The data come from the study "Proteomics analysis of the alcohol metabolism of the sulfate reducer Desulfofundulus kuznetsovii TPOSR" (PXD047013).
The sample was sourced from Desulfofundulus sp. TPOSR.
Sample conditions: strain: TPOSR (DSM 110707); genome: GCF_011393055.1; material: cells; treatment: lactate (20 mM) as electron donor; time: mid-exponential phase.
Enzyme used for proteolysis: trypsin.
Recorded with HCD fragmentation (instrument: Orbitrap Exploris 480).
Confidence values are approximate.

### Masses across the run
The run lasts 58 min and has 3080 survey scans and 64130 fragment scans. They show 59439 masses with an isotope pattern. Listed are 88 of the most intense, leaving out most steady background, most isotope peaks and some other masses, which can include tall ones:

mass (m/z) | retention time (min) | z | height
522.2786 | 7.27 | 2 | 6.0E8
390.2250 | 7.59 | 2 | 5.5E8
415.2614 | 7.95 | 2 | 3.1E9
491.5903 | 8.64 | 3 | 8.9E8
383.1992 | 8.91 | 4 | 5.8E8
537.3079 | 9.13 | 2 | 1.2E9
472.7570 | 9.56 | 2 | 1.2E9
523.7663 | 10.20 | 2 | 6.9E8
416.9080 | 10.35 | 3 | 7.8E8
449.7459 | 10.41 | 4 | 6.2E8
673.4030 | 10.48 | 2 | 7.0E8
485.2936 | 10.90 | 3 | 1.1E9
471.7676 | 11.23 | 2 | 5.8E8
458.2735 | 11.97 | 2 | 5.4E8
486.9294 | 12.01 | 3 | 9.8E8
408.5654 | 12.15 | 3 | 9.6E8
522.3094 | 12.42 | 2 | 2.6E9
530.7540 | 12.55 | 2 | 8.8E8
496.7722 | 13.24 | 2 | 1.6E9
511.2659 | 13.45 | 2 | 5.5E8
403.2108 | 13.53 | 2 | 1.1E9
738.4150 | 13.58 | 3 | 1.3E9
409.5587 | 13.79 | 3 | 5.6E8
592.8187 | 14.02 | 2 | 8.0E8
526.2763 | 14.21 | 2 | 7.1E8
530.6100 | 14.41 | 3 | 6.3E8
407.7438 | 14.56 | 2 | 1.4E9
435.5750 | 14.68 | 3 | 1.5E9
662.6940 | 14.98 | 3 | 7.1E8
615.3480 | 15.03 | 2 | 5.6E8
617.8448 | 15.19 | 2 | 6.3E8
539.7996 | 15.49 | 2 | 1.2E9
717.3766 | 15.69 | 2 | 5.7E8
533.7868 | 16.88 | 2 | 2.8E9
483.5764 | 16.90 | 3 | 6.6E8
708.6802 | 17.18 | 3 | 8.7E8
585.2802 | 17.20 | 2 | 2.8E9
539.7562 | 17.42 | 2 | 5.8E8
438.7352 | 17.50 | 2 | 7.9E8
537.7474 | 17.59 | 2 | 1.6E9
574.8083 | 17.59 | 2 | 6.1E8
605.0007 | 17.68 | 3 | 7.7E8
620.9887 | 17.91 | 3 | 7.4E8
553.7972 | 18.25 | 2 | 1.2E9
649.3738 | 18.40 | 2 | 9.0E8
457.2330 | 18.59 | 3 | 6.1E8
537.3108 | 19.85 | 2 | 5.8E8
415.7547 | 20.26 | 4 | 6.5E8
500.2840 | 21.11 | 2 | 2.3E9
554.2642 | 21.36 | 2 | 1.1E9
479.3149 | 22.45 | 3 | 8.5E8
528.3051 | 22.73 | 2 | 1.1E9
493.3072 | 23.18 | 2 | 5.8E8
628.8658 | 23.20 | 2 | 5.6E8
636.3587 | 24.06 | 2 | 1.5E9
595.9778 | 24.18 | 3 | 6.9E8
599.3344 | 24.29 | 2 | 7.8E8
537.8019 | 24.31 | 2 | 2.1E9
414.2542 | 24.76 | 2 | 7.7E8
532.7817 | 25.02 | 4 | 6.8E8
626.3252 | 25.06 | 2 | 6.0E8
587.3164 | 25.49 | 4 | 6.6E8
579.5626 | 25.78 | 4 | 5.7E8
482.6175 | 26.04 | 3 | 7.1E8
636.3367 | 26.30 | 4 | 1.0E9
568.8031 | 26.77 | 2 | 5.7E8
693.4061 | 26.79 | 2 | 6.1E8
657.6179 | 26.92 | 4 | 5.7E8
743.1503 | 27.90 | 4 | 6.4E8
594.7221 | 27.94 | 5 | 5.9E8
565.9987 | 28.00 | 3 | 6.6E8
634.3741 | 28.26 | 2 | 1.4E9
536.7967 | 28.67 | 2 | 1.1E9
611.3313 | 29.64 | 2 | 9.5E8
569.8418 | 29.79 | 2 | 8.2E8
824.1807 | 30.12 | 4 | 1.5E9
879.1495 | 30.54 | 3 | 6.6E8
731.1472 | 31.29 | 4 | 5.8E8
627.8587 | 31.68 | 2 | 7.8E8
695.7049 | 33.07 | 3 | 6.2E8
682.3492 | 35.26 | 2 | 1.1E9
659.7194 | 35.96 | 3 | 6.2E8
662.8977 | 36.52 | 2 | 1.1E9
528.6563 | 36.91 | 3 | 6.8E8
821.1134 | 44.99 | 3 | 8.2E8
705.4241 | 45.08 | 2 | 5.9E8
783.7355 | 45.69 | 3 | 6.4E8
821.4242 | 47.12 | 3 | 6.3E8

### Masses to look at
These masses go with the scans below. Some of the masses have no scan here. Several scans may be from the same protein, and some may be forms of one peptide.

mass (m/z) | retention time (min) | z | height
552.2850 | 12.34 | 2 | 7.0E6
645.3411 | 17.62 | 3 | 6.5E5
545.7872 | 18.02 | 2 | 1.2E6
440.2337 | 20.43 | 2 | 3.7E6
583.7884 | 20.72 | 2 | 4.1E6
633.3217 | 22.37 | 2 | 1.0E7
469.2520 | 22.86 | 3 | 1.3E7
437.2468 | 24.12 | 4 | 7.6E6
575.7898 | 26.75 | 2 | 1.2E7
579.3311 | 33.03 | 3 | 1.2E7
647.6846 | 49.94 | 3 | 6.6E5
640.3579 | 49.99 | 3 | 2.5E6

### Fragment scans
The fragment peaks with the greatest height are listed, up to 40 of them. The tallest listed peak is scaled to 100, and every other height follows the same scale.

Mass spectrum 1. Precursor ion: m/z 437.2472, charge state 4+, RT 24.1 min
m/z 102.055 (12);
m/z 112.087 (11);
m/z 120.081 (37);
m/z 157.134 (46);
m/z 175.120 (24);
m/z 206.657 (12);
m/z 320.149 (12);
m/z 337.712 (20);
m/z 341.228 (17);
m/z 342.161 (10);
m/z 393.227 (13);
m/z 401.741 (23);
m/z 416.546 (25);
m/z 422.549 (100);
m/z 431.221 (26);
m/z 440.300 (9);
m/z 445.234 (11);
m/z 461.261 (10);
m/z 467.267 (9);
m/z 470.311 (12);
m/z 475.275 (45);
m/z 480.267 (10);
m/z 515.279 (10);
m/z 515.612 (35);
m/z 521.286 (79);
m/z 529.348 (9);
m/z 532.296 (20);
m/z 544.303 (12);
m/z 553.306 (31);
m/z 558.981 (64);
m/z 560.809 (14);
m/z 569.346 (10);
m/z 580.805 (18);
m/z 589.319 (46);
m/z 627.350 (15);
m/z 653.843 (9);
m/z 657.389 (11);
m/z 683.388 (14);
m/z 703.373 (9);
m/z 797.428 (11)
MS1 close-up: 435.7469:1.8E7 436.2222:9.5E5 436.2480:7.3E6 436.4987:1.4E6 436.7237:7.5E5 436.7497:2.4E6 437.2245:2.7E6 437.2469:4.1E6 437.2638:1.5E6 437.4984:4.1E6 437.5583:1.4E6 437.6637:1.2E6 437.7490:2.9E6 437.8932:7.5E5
Potential peptides:
1. AIRVEGGNFQLVMRR	99%
Protein: UPF0251 protein SAMN02745219_01049 (SAMN02745219_01049, A0A1M6DY21, Desulfofundulus thermosubterraneus)
Assignments:
m/z 102.055 (12) (imm E);
m/z 112.087 (11) (imm R-17);
m/z 120.081 (37) (imm F);
m/z 157.134 (46) (a2);
m/z 175.120 (24) (y1);
m/z 206.657 (12) (?);
m/z 320.149 (12) (?);
m/z 337.712 (20) (y5^2);
m/z 341.228 (17) (b3);
m/z 342.161 (10) (?);
m/z 393.227 (13) (y6-17^2);
m/z 401.741 (23) (y6^2);
m/z 416.546 (25) (?);
m/z 422.549 (100) (?);
m/z 431.221 (26) (?);
m/z 440.300 (9) (b4);
m/z 445.234 (11) (y3-17);
m/z 461.261 (10) (?);
m/z 467.267 (9) (?);
m/z 470.311 (12) (?);
m/z 475.275 (45) (y7^2);
m/z 480.267 (10) (?);
m/z 515.279 (10) (?);
m/z 515.612 (35) (?);
m/z 521.286 (79) (y13^3);
m/z 529.348 (9) (?);
m/z 532.296 (20) (y8^2);
m/z 544.303 (12) (y4-17);
m/z 553.306 (31) (?);
m/z 558.981 (64) (y14^3);
m/z 560.809 (14) (y9^2);
m/z 569.346 (10) (b5);
m/z 580.805 (18) (y10-17^2);
m/z 589.319 (46) (y10^2);
m/z 627.350 (15) (?);
m/z 653.843 (9) (y11^2);
m/z 657.389 (11) (y5-17);
m/z 683.388 (14) (b7);
m/z 703.373 (9) (y12^2);
m/z 797.428 (11) (b8)

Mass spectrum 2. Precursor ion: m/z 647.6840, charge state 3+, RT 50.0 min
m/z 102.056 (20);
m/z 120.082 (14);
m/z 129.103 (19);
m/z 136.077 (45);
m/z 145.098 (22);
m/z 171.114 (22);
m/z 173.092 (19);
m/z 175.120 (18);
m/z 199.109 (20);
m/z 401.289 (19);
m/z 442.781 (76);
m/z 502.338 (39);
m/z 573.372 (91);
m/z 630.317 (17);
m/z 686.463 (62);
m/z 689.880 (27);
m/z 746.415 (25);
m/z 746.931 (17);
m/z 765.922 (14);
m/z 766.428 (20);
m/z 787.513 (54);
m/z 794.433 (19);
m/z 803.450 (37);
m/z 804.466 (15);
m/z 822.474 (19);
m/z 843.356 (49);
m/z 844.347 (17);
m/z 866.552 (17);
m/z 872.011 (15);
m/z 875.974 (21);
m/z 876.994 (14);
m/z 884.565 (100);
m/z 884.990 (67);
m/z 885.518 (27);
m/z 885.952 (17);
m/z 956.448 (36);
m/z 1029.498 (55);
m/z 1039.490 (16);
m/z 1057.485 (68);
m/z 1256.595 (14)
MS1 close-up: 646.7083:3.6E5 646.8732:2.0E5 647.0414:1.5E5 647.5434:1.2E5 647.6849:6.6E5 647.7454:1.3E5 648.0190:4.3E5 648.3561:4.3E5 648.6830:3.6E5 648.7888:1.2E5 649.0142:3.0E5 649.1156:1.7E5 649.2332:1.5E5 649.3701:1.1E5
Potential peptides:
1. ATYNLEELTPTLATLLR + a sodium ion in place of a proton (+21.982 Da) (site open)	90%
Protein: 2Fe-2S iron-sulfur cluster binding domain-containing protein (SAMN02745219_03088, A0A1M6L940, Desulfofundulus thermosubterraneus)
Assignments:
m/z 102.056 (20) (imm E);
m/z 120.082 (14) (?);
m/z 129.103 (19) (?);
m/z 136.077 (45) (imm Y);
m/z 145.098 (22) (a2);
m/z 171.114 (22) (internal TP-28);
m/z 173.092 (19) (b2);
m/z 175.120 (18) (y1);
m/z 199.109 (20) (internal TP);
m/z 401.289 (19) (y3);
m/z 442.781 (76) (y8^2);
m/z 502.338 (39) (y4);
m/z 573.372 (91) (y5);
m/z 630.317 (17) (?);
m/z 686.463 (62) (y6);
m/z 689.880 (27) (y12^2);
m/z 746.415 (25) (y13^2);
m/z 746.931 (17) (?);
m/z 765.922 (14) (?);
m/z 766.428 (20) (?);
m/z 787.513 (54) (y7);
m/z 794.433 (19) (y14-18^2);
m/z 803.450 (37) (y14^2);
m/z 804.466 (15) (?);
m/z 822.474 (19) (?);
m/z 843.356 (49) (b7);
m/z 844.347 (17) (?);
m/z 866.552 (17) (y8-18);
m/z 872.011 (15) (?);
m/z 875.974 (21) (y15-18^2);
m/z 876.994 (14) (?);
m/z 884.565 (100) (y8);
m/z 884.990 (67) (y15^2);
m/z 885.518 (27) (?);
m/z 885.952 (17) (?);
m/z 956.448 (36) (b8);
m/z 1029.498 (55) (a9);
m/z 1039.490 (16) (b9-18);
m/z 1057.485 (68) (b9);
m/z 1256.595 (14) (?)

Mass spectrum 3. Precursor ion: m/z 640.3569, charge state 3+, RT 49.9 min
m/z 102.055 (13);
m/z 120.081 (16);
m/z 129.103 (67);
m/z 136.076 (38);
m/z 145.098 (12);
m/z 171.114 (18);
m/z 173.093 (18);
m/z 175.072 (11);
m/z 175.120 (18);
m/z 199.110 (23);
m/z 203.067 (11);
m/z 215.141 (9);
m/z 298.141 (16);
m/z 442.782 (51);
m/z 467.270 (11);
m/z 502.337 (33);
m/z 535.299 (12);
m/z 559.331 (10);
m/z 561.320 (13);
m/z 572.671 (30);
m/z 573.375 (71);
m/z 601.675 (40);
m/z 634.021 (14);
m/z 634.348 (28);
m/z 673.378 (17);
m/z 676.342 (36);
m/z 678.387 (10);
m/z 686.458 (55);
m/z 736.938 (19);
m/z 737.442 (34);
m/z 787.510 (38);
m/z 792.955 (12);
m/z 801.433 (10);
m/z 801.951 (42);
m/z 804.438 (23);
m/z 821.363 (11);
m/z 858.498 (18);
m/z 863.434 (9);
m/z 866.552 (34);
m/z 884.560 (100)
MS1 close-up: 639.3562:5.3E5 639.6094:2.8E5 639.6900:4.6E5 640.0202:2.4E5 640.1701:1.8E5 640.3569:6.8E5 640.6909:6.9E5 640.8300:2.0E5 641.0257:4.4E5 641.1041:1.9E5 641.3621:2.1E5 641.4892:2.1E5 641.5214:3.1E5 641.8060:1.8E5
Compared with scan 2, the neutral mass is about 21.98 Da lighter. The peaks in common include scan 2's b2, y1, y4, y5, y6, y7, y8 and y8^2. Shifted by that mass: scan 2's b7 to 821.363.
Potential peptides:
1. ATYNLEELTPTLATLLR	99%
Protein: 2Fe-2S iron-sulfur cluster binding domain-containing protein (SAMN02745219_03088, A0A1M6L940, Desulfofundulus thermosubterraneus)
Assignments:
m/z 102.055 (13) (imm E);
m/z 120.081 (16) (?);
m/z 129.103 (67) (?);
m/z 136.076 (38) (imm Y);
m/z 145.098 (12) (a2);
m/z 171.114 (18) (internal TP-28);
m/z 173.093 (18) (b2);
m/z 175.072 (11) (?);
m/z 175.120 (18) (y1);
m/z 199.110 (23) (internal TP);
m/z 203.067 (11) (?);
m/z 215.141 (9) (internal LT);
m/z 298.141 (16) (?);
m/z 442.782 (51) (y8^2);
m/z 467.270 (11) (?);
m/z 502.337 (33) (y4);
m/z 535.299 (12) (?);
m/z 559.331 (10) (?);
m/z 561.320 (13) (?);
m/z 572.671 (30) (?);
m/z 573.375 (71) (y5);
m/z 601.675 (40) (?);
m/z 634.021 (14) (?);
m/z 634.348 (28) (precursor-18^3);
m/z 673.378 (17) (?);
m/z 676.342 (36) (?);
m/z 678.387 (10) (?);
m/z 686.458 (55) (y6);
m/z 736.938 (19) (?);
m/z 737.442 (34) (?);
m/z 787.510 (38) (y7);
m/z 792.955 (12) (?);
m/z 801.433 (10) (?);
m/z 801.951 (42) (?);
m/z 804.438 (23) (?);
m/z 821.363 (11) (b7);
m/z 858.498 (18) (?);
m/z 863.434 (9) (?);
m/z 866.552 (34) (y8-18);
m/z 884.560 (100) (y8)

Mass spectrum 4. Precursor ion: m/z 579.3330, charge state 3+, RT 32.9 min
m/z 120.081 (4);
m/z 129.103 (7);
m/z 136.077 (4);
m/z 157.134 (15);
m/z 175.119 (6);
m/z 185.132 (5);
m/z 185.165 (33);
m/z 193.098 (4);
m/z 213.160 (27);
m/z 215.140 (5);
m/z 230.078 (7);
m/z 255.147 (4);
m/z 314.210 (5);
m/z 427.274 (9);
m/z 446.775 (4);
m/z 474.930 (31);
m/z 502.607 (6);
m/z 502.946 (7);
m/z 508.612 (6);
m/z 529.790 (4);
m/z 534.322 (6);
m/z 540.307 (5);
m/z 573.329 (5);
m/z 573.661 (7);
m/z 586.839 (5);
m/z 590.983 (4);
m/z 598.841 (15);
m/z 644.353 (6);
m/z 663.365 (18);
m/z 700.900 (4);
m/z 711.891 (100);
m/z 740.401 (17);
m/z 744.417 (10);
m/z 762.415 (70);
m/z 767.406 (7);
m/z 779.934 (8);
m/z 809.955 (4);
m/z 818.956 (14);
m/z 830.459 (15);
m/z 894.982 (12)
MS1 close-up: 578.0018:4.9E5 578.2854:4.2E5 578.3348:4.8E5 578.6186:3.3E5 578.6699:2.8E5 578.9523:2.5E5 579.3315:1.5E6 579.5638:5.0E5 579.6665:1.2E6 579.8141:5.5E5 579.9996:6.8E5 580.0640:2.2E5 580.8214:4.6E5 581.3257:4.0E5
Potential peptides:
1. VLTPEEVDRLLAQPR	99%
Protein: Tyrosine recombinase XerD (xerD, A0A1M6I806, Desulfofundulus thermosubterraneus)
Assignments:
m/z 120.081 (4) (?);
m/z 129.103 (7) (?);
m/z 136.077 (4) (?);
m/z 157.134 (15) (?);
m/z 175.119 (6) (y1);
m/z 185.132 (5) (?);
m/z 185.165 (33) (a2);
m/z 193.098 (4) (?);
m/z 213.160 (27) (b2);
m/z 215.140 (5) (internal LT);
m/z 230.078 (7) (?);
m/z 255.147 (4) (y2-17);
m/z 314.210 (5) (b3);
m/z 427.274 (9) (y7^2);
m/z 446.775 (4) (?);
m/z 474.930 (31) (y12^3);
m/z 502.607 (6) (?);
m/z 502.946 (7) (?);
m/z 508.612 (6) (y13^3);
m/z 529.790 (4) (?);
m/z 534.322 (6) (y9^2);
m/z 540.307 (5) (b5);
m/z 573.329 (5) (precursor-18^3);
m/z 573.661 (7) (precursor-18^3 13C);
m/z 586.839 (5) (?);
m/z 590.983 (4) (?);
m/z 598.841 (15) (y10^2);
m/z 644.353 (6) (?);
m/z 663.365 (18) (y11^2);
m/z 700.900 (4) (?);
m/z 711.891 (100) (y12^2);
m/z 740.401 (17) (?);
m/z 744.417 (10) (?);
m/z 762.415 (70) (y13^2);
m/z 767.406 (7) (?);
m/z 779.934 (8) (?);
m/z 809.955 (4) (y14-18^2);
m/z 818.956 (14) (y14^2);
m/z 830.459 (15) (?);
m/z 894.982 (12) (?)

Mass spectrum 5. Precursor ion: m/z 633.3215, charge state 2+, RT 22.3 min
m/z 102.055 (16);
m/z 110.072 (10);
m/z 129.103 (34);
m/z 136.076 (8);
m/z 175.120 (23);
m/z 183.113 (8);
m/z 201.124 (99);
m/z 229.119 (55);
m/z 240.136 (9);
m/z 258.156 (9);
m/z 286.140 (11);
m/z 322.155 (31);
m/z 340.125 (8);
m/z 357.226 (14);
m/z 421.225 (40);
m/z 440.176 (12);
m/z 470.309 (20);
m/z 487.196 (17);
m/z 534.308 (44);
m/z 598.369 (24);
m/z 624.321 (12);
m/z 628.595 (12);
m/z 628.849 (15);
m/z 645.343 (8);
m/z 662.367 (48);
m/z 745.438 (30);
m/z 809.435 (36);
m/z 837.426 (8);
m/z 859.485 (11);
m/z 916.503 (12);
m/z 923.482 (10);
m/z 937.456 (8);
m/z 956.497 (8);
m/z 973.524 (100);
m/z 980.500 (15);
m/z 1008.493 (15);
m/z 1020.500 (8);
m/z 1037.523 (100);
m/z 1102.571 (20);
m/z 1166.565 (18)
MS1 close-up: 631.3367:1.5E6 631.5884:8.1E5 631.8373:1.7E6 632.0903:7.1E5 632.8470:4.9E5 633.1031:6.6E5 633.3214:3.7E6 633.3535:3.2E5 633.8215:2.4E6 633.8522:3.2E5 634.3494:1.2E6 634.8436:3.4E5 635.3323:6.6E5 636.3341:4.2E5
Potential peptides:
1. VEGGNFQLVM(+15.99)R	99%
Protein: UPF0251 protein SAMN02745219_01049 (SAMN02745219_01049, A0A1M6DY21, Desulfofundulus thermosubterraneus)
Assignments:
m/z 102.055 (16) (imm E);
m/z 110.072 (10) (?);
m/z 129.103 (34) (?);
m/z 136.076 (8) (?);
m/z 175.120 (23) (y1);
m/z 183.113 (8) (?);
m/z 201.124 (99) (a2);
m/z 229.119 (55) (b2);
m/z 240.136 (9) (?);
m/z 258.156 (9) (y2-64);
m/z 286.140 (11) (b3);
m/z 322.155 (31) (y2);
m/z 340.125 (8) (?);
m/z 357.226 (14) (y3-64);
m/z 421.225 (40) (y3);
m/z 440.176 (12) (b5-17);
m/z 470.309 (20) (y4-64);
m/z 487.196 (17) (?);
m/z 534.308 (44) (y4);
m/z 598.369 (24) (y5-64);
m/z 624.321 (12) (precursor-18^2);
m/z 628.595 (12) (?);
m/z 628.849 (15) (?);
m/z 645.343 (8) (y5-17);
m/z 662.367 (48) (y5);
m/z 745.438 (30) (y6-64);
m/z 809.435 (36) (y6);
m/z 837.426 (8) (?);
m/z 859.485 (11) (y7-64);
m/z 916.503 (12) (y8-64);
m/z 923.482 (10) (y7);
m/z 937.456 (8) (?);
m/z 956.497 (8) (?);
m/z 973.524 (100) (y9-64);
m/z 980.500 (15) (y8);
m/z 1008.493 (15) (?);
m/z 1020.500 (8) (y9-17);
m/z 1037.523 (100) (y9);
m/z 1102.571 (20) (y10-64);
m/z 1166.565 (18) (y10)

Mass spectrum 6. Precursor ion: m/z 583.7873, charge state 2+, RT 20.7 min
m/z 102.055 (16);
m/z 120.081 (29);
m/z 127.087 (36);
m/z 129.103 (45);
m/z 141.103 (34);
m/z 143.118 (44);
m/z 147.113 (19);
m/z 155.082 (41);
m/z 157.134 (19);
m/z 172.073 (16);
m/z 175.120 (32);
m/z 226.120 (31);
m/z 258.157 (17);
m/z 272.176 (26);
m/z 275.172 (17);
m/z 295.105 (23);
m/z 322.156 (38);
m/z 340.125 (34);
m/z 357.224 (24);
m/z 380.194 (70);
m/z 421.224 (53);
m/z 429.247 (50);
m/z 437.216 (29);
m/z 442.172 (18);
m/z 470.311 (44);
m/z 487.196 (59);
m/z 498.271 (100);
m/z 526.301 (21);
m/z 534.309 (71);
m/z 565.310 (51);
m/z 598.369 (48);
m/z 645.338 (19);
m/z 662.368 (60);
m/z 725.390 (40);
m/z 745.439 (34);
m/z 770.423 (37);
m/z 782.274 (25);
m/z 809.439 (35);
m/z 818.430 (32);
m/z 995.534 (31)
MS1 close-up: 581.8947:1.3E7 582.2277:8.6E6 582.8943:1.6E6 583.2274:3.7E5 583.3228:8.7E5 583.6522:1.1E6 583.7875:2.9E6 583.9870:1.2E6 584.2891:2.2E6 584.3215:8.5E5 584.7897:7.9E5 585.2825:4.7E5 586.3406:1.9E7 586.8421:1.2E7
Compared with scan 5, this peptide measures about 99.07 Da lighter. The peaks in common include that scan's y1, y2, y3, y4, y5 and y6.
Potential peptides:
1. EGGNFQLVM(+15.99)R	99%
Protein: UPF0251 protein SAMN02745219_01049 (SAMN02745219_01049, A0A1M6DY21, Desulfofundulus thermosubterraneus)
Assignments:
m/z 102.055 (16) (a1);
m/z 120.081 (29) (imm F);
m/z 127.087 (36) (?);
m/z 129.103 (45) (?);
m/z 141.103 (34) (?);
m/z 143.118 (44) (?);
m/z 147.113 (19) (?);
m/z 155.082 (41) (?);
m/z 157.134 (19) (?);
m/z 172.073 (16) (?);
m/z 175.120 (32) (y1);
m/z 226.120 (31) (?);
m/z 258.157 (17) (y2-64);
m/z 272.176 (26) (?);
m/z 275.172 (17) (?);
m/z 295.105 (23) (?);
m/z 322.156 (38) (y2);
m/z 340.125 (34) (b4-18);
m/z 357.224 (24) (y3-64);
m/z 380.194 (70) (?);
m/z 421.224 (53) (y3);
m/z 429.247 (50) (?);
m/z 437.216 (29) (?);
m/z 442.172 (18) (?);
m/z 470.311 (44) (y4-64);
m/z 487.196 (59) (b5-18);
m/z 498.271 (100) (?);
m/z 526.301 (21) (?);
m/z 534.309 (71) (y4);
m/z 565.310 (51) (?);
m/z 598.369 (48) (y5-64);
m/z 645.338 (19) (y5-17);
m/z 662.368 (60) (y5);
m/z 725.390 (40) (?);
m/z 745.439 (34) (y6-64);
m/z 770.423 (37) (?);
m/z 782.274 (25) (?);
m/z 809.439 (35) (y6);
m/z 818.430 (32) (?);
m/z 995.534 (31) (?)

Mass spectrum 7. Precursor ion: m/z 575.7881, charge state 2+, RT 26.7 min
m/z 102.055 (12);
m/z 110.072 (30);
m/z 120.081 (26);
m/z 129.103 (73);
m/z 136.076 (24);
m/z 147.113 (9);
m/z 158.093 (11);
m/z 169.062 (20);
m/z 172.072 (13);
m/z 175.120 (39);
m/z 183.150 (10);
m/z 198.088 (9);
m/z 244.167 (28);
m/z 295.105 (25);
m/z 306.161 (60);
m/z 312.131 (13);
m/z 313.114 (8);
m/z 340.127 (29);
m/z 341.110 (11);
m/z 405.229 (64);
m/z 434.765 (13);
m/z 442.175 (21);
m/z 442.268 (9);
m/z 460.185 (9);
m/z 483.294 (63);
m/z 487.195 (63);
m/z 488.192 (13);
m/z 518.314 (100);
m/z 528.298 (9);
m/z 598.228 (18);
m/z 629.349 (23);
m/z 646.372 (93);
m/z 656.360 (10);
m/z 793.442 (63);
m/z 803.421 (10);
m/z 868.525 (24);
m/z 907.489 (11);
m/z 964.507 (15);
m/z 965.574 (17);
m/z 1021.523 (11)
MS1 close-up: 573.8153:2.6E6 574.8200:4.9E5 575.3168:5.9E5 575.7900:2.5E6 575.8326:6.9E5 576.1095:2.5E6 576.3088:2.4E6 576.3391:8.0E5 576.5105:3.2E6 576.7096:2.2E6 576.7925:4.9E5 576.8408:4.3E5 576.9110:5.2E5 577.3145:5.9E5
Compared with scan 6, the neutral mass is about 16.00 Da lighter. The peaks in common include that scan's y1. Shifted by that mass: that scan's y2 to 306.161, y3 to 405.229, y4 to 518.314, y5 to 646.372, y6 to 793.442.
Potential peptides:
1. EGGNFQLVMR	99%
Protein: UPF0251 protein SAMN02745219_01049 (SAMN02745219_01049, A0A1M6DY21, Desulfofundulus thermosubterraneus)
Assignments:
m/z 102.055 (12) (a1);
m/z 110.072 (30) (?);
m/z 120.081 (26) (imm F);
m/z 129.103 (73) (?);
m/z 136.076 (24) (?);
m/z 147.113 (9) (?);
m/z 158.093 (11) (y1-17);
m/z 169.062 (20) (b2-18);
m/z 172.072 (13) (internal GN);
m/z 175.120 (39) (y1);
m/z 183.150 (10) (?);
m/z 198.088 (9) (?);
m/z 244.167 (28) (?);
m/z 295.105 (25) (?);
m/z 306.161 (60) (y2);
m/z 312.131 (13) (?);
m/z 313.114 (8) (?);
m/z 340.127 (29) (b4-18);
m/z 341.110 (11) (b4-17);
m/z 405.229 (64) (y3);
m/z 434.765 (13) (?);
m/z 442.175 (21) (?);
m/z 442.268 (9) (?);
m/z 460.185 (9) (?);
m/z 483.294 (63) (?);
m/z 487.195 (63) (b5-18);
m/z 488.192 (13) (?);
m/z 518.314 (100) (y4);
m/z 528.298 (9) (?);
m/z 598.228 (18) (?);
m/z 629.349 (23) (y5-17);
m/z 646.372 (93) (y5);
m/z 656.360 (10) (?);
m/z 793.442 (63) (y6);
m/z 803.421 (10) (?);
m/z 868.525 (24) (?);
m/z 907.489 (11) (y7);
m/z 964.507 (15) (y8);
m/z 965.574 (17) (?);
m/z 1021.523 (11) (y9)

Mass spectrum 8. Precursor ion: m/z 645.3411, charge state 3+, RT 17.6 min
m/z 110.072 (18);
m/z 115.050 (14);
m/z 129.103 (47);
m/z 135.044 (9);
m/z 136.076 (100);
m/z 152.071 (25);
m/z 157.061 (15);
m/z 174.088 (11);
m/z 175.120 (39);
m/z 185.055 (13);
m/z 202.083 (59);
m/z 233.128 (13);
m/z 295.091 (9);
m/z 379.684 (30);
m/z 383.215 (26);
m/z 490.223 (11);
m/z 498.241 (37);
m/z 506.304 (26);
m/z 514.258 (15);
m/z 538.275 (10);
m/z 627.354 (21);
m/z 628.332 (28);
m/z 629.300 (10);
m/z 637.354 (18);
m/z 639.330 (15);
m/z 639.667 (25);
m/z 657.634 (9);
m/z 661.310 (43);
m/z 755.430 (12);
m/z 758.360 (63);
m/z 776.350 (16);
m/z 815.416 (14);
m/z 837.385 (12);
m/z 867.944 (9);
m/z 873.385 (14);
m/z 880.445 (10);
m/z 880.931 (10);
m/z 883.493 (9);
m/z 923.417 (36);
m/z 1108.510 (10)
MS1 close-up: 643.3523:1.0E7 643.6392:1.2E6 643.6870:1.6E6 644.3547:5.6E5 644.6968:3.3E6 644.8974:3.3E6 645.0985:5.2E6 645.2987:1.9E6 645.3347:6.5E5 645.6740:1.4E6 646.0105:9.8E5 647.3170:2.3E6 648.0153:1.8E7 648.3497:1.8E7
Potential peptides:
1. RVEEIKAGKFDEELDR	99%
Protein: 2Fe-2S iron-sulfur cluster binding domain-containing protein (SAMN02745219_03088, A0A1M6L940, Desulfofundulus thermosubterraneus)
Assignments:
m/z 110.072 (18) (?);
m/z 115.050 (14) (?);
m/z 129.103 (47) (?);
m/z 135.044 (9) (?);
m/z 136.076 (100) (?);
m/z 152.071 (25) (?);
m/z 157.061 (15) (?);
m/z 174.088 (11) (?);
m/z 175.120 (39) (y1);
m/z 185.055 (13) (?);
m/z 202.083 (59) (?);
m/z 233.128 (13) (?);
m/z 295.091 (9) (?);
m/z 379.684 (30) (?);
m/z 383.215 (26) (?);
m/z 490.223 (11) (?);
m/z 498.241 (37) (?);
m/z 506.304 (26) (b9^2);
m/z 514.258 (15) (b4);
m/z 538.275 (10) (?);
m/z 627.354 (21) (b5);
m/z 628.332 (28) (b11-18^2);
m/z 629.300 (10) (?);
m/z 637.354 (18) (b11^2);
m/z 639.330 (15) (precursor-18^3);
m/z 639.667 (25) (precursor-17^3);
m/z 657.634 (9) (?);
m/z 661.310 (43) (y5);
m/z 755.430 (12) (b6);
m/z 758.360 (63) (?);
m/z 776.350 (16) (y6);
m/z 815.416 (14) (?);
m/z 837.385 (12) (?);
m/z 867.944 (9) (?);
m/z 873.385 (14) (?);
m/z 880.445 (10) (b15^2);
m/z 880.931 (10) (y15-17^2);
m/z 883.493 (9) (b8);
m/z 923.417 (36) (y7);
m/z 1108.510 (10) (y9)

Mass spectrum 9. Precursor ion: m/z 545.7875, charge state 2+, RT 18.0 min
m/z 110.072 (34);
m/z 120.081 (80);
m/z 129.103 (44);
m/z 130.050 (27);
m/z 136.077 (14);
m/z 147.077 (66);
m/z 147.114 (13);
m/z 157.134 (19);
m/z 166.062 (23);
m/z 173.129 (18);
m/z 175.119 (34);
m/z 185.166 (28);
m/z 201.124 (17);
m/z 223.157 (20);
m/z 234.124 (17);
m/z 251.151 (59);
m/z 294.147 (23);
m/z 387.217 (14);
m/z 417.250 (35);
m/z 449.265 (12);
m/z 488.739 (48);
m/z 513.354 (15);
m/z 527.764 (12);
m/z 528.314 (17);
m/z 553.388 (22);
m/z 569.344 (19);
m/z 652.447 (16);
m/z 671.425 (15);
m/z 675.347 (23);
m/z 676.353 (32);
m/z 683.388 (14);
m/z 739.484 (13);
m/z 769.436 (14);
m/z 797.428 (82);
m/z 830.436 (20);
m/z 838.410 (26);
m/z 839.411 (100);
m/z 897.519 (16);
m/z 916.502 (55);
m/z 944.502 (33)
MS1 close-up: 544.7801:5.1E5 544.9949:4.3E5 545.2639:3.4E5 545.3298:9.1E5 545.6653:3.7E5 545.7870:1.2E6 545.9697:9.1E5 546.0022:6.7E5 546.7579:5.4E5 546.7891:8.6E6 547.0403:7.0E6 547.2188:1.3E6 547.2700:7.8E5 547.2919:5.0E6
Against scan 1, the neutral mass is about 655.40 Da lighter. Shared peaks include that scan's b5, b7 and b8.
Potential peptides:
1. AIRVEGGNFQ	75%
Protein: UPF0251 protein SAMN02745219_01049 (SAMN02745219_01049, A0A1M6DY21, Desulfofundulus thermosubterraneus), if the peptide is right
Assignments:
m/z 110.072 (34) (?);
m/z 120.081 (80) (imm F);
m/z 129.103 (44) (?);
m/z 130.050 (27) (y1-17);
m/z 136.077 (14) (?);
m/z 147.077 (66) (y1);
m/z 147.114 (13) (?);
m/z 157.134 (19) (a2);
m/z 166.062 (23) (?);
m/z 173.129 (18) (?);
m/z 175.119 (34) (?);
m/z 185.166 (28) (?);
m/z 201.124 (17) (?);
m/z 223.157 (20) (?);
m/z 234.124 (17) (?);
m/z 251.151 (59) (?);
m/z 294.147 (23) (y2);
m/z 387.217 (14) (?);
m/z 417.250 (35) (?);
m/z 449.265 (12) (?);
m/z 488.739 (48) (?);
m/z 513.354 (15) (?);
m/z 527.764 (12) (?);
m/z 528.314 (17) (?);
m/z 553.388 (22) (?);
m/z 569.344 (19) (b5);
m/z 652.447 (16) (?);
m/z 671.425 (15) (?);
m/z 675.347 (23) (?);
m/z 676.353 (32) (?);
m/z 683.388 (14) (b7);
m/z 739.484 (13) (?);
m/z 769.436 (14) (a8);
m/z 797.428 (82) (b8);
m/z 830.436 (20) (?);
m/z 838.410 (26) (?);
m/z 839.411 (100) (?);
m/z 897.519 (16) (?);
m/z 916.502 (55) (a9);
m/z 944.502 (33) (b9)

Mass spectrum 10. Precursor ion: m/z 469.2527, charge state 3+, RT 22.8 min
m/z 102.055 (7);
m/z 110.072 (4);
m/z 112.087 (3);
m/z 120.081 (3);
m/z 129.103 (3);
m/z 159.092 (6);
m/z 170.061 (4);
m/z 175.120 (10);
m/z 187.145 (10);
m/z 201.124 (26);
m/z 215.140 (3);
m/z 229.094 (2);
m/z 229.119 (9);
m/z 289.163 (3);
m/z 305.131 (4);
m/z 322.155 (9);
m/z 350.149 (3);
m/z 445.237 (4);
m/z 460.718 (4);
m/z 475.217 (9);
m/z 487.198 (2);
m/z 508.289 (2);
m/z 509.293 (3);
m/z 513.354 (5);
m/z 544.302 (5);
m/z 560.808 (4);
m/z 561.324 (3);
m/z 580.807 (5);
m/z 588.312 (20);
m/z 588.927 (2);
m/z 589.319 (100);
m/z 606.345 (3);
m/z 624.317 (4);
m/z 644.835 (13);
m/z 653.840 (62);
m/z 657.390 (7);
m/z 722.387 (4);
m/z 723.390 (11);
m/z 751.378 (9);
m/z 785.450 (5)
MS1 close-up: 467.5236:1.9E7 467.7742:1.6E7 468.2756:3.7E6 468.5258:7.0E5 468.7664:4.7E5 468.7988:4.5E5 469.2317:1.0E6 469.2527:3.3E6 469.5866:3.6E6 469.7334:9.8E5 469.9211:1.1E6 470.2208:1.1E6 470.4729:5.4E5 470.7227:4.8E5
Compared with scan 1, this peptide measures about 340.22 Da lighter. The peaks in common include scan 1's y1, y9^2, y10^2 and y11^2. Moved by the same mass: that scan's b5 to 229.119 (b2 here).
Potential peptides:
1. VEGGNFQLVMRR	90%
Protein: UPF0251 protein SAMN02745219_01049 (SAMN02745219_01049, A0A1M6DY21, Desulfofundulus thermosubterraneus)
Assignments:
m/z 102.055 (7) (imm E);
m/z 110.072 (4) (?);
m/z 112.087 (3) (imm R-17);
m/z 120.081 (3) (imm F);
m/z 129.103 (3) (?);
m/z 159.092 (6) (?);
m/z 170.061 (4) (?);
m/z 175.120 (10) (y1);
m/z 187.145 (10) (?);
m/z 201.124 (26) (a2);
m/z 215.140 (3) (?);
m/z 229.094 (2) (internal GGN);
m/z 229.119 (9) (b2);
m/z 289.163 (3) (?);
m/z 305.131 (4) (?);
m/z 322.155 (9) (?);
m/z 350.149 (3) (?);
m/z 445.237 (4) (y3-17);
m/z 460.718 (4) (?);
m/z 475.217 (9) (?);
m/z 487.198 (2) (?);
m/z 508.289 (2) (?);
m/z 509.293 (3) (?);
m/z 513.354 (5) (?);
m/z 544.302 (5) (y4-17);
m/z 560.808 (4) (y9^2);
m/z 561.324 (3) (?);
m/z 580.807 (5) (y10-17^2);
m/z 588.312 (20) (?);
m/z 588.927 (2) (?);
m/z 589.319 (100) (y10^2);
m/z 606.345 (3) (?);
m/z 624.317 (4) (?);
m/z 644.835 (13) (y11-18^2);
m/z 653.840 (62) (y11^2);
m/z 657.390 (7) (y5-17);
m/z 722.387 (4) (?);
m/z 723.390 (11) (?);
m/z 751.378 (9) (?);
m/z 785.450 (5) (y6-17)

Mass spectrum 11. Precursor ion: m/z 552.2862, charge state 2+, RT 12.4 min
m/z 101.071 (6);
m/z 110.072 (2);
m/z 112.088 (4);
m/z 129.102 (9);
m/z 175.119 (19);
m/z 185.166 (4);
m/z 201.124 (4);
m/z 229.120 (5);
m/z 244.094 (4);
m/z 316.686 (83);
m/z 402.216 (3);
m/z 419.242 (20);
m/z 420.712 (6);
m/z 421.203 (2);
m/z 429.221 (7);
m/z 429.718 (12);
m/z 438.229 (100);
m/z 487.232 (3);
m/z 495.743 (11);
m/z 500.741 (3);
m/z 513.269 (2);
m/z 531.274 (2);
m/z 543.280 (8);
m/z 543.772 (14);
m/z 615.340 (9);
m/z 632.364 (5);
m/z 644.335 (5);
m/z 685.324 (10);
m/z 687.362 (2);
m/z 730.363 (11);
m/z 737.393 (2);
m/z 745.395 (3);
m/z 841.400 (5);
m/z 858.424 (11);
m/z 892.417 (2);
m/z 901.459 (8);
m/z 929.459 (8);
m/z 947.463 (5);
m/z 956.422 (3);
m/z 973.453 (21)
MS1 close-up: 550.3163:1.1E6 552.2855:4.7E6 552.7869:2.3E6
Potential peptides:
1. IDQDGRPFR	99%
Protein: UPF0251 protein SAMN02745219_01049 (SAMN02745219_01049, A0A1M6DY21, Desulfofundulus thermosubterraneus)
Assignments:
m/z 101.071 (6) (imm Q);
m/z 110.072 (2) (?);
m/z 112.088 (4) (imm R-17);
m/z 129.102 (9) (?);
m/z 175.119 (19) (y1);
m/z 185.166 (4) (?);
m/z 201.124 (4) (a2);
m/z 229.120 (5) (b2);
m/z 244.094 (4) (internal DQ);
m/z 316.686 (83) (y5^2);
m/z 402.216 (3) (y3-17);
m/z 419.242 (20) (y3);
m/z 420.712 (6) (?);
m/z 421.203 (2) (?);
m/z 429.221 (7) (y7-18^2);
m/z 429.718 (12) (y7-17^2);
m/z 438.229 (100) (y7^2);
m/z 487.232 (3) (y8-17^2);
m/z 495.743 (11) (y8^2);
m/z 500.741 (3) (?);
m/z 513.269 (2) (?);
m/z 531.274 (2) (?);
m/z 543.280 (8) (precursor-18^2);
m/z 543.772 (14) (precursor-17^2);
m/z 615.340 (9) (y5-17);
m/z 632.364 (5) (y5);
m/z 644.335 (5) (?);
m/z 685.324 (10) (b6);
m/z 687.362 (2) (?);
m/z 730.363 (11) (y6-17);
m/z 737.393 (2) (?);
m/z 745.395 (3) (?);
m/z 841.400 (5) (?);
m/z 858.424 (11) (y7-17);
m/z 892.417 (2) (?);
m/z 901.459 (8) (a8);
m/z 929.459 (8) (b8);
m/z 947.463 (5) (?);
m/z 956.422 (3) (?);
m/z 973.453 (21) (y8-17)

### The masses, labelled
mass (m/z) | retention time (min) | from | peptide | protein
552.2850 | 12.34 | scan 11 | IDQDGRPFR | UPF0251 protein SAMN02745219_01049 (A0A1M6DY21)
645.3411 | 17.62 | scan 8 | RVEEIKAGKFDEELDR | 2Fe-2S iron-sulfur cluster binding domain-containing protein (A0A1M6L940)
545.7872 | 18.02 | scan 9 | AIRVEGGNFQ (uncertain) | UPF0251 protein SAMN02745219_01049 (A0A1M6DY21), if the peptide is right
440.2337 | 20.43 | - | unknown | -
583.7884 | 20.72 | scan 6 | EGGNFQLVM(+15.99)R | UPF0251 protein SAMN02745219_01049 (A0A1M6DY21)
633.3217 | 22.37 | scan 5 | VEGGNFQLVM(+15.99)R | UPF0251 protein SAMN02745219_01049 (A0A1M6DY21)
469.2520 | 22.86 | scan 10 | VEGGNFQLVMRR | UPF0251 protein SAMN02745219_01049 (A0A1M6DY21)
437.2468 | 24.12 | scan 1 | AIRVEGGNFQLVMRR | UPF0251 protein SAMN02745219_01049 (A0A1M6DY21)
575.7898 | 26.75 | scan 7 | EGGNFQLVMR | UPF0251 protein SAMN02745219_01049 (A0A1M6DY21)
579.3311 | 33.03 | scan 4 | VLTPEEVDRLLAQPR | xerD
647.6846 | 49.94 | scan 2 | ATYNLEELTPTLATLLR + a sodium ion in place of a proton (+21.982 Da) (site open) | 2Fe-2S iron-sulfur cluster binding domain-containing protein (A0A1M6L940)
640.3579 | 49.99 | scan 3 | ATYNLEELTPTLATLLR | 2Fe-2S iron-sulfur cluster binding domain-containing protein (A0A1M6L940)

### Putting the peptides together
- Scans 1, 5, 6, 7, 10 and 11: 5 peptides of UPF0251 protein SAMN02745219_01049 (SAMN02745219_01049, A0A1M6DY21, Desulfofundulus thermosubterraneus). These scans cover residues 86-100 and 136-144 of its 161 residues. Scan 9 may belong here too.
- Scans 2, 3 and 8: 2 peptides of 2Fe-2S iron-sulfur cluster binding domain-containing protein (SAMN02745219_03088, A0A1M6L940, Desulfofundulus thermosubterraneus). These scans cover residues 89-105 and 192-207 of its 227 residues.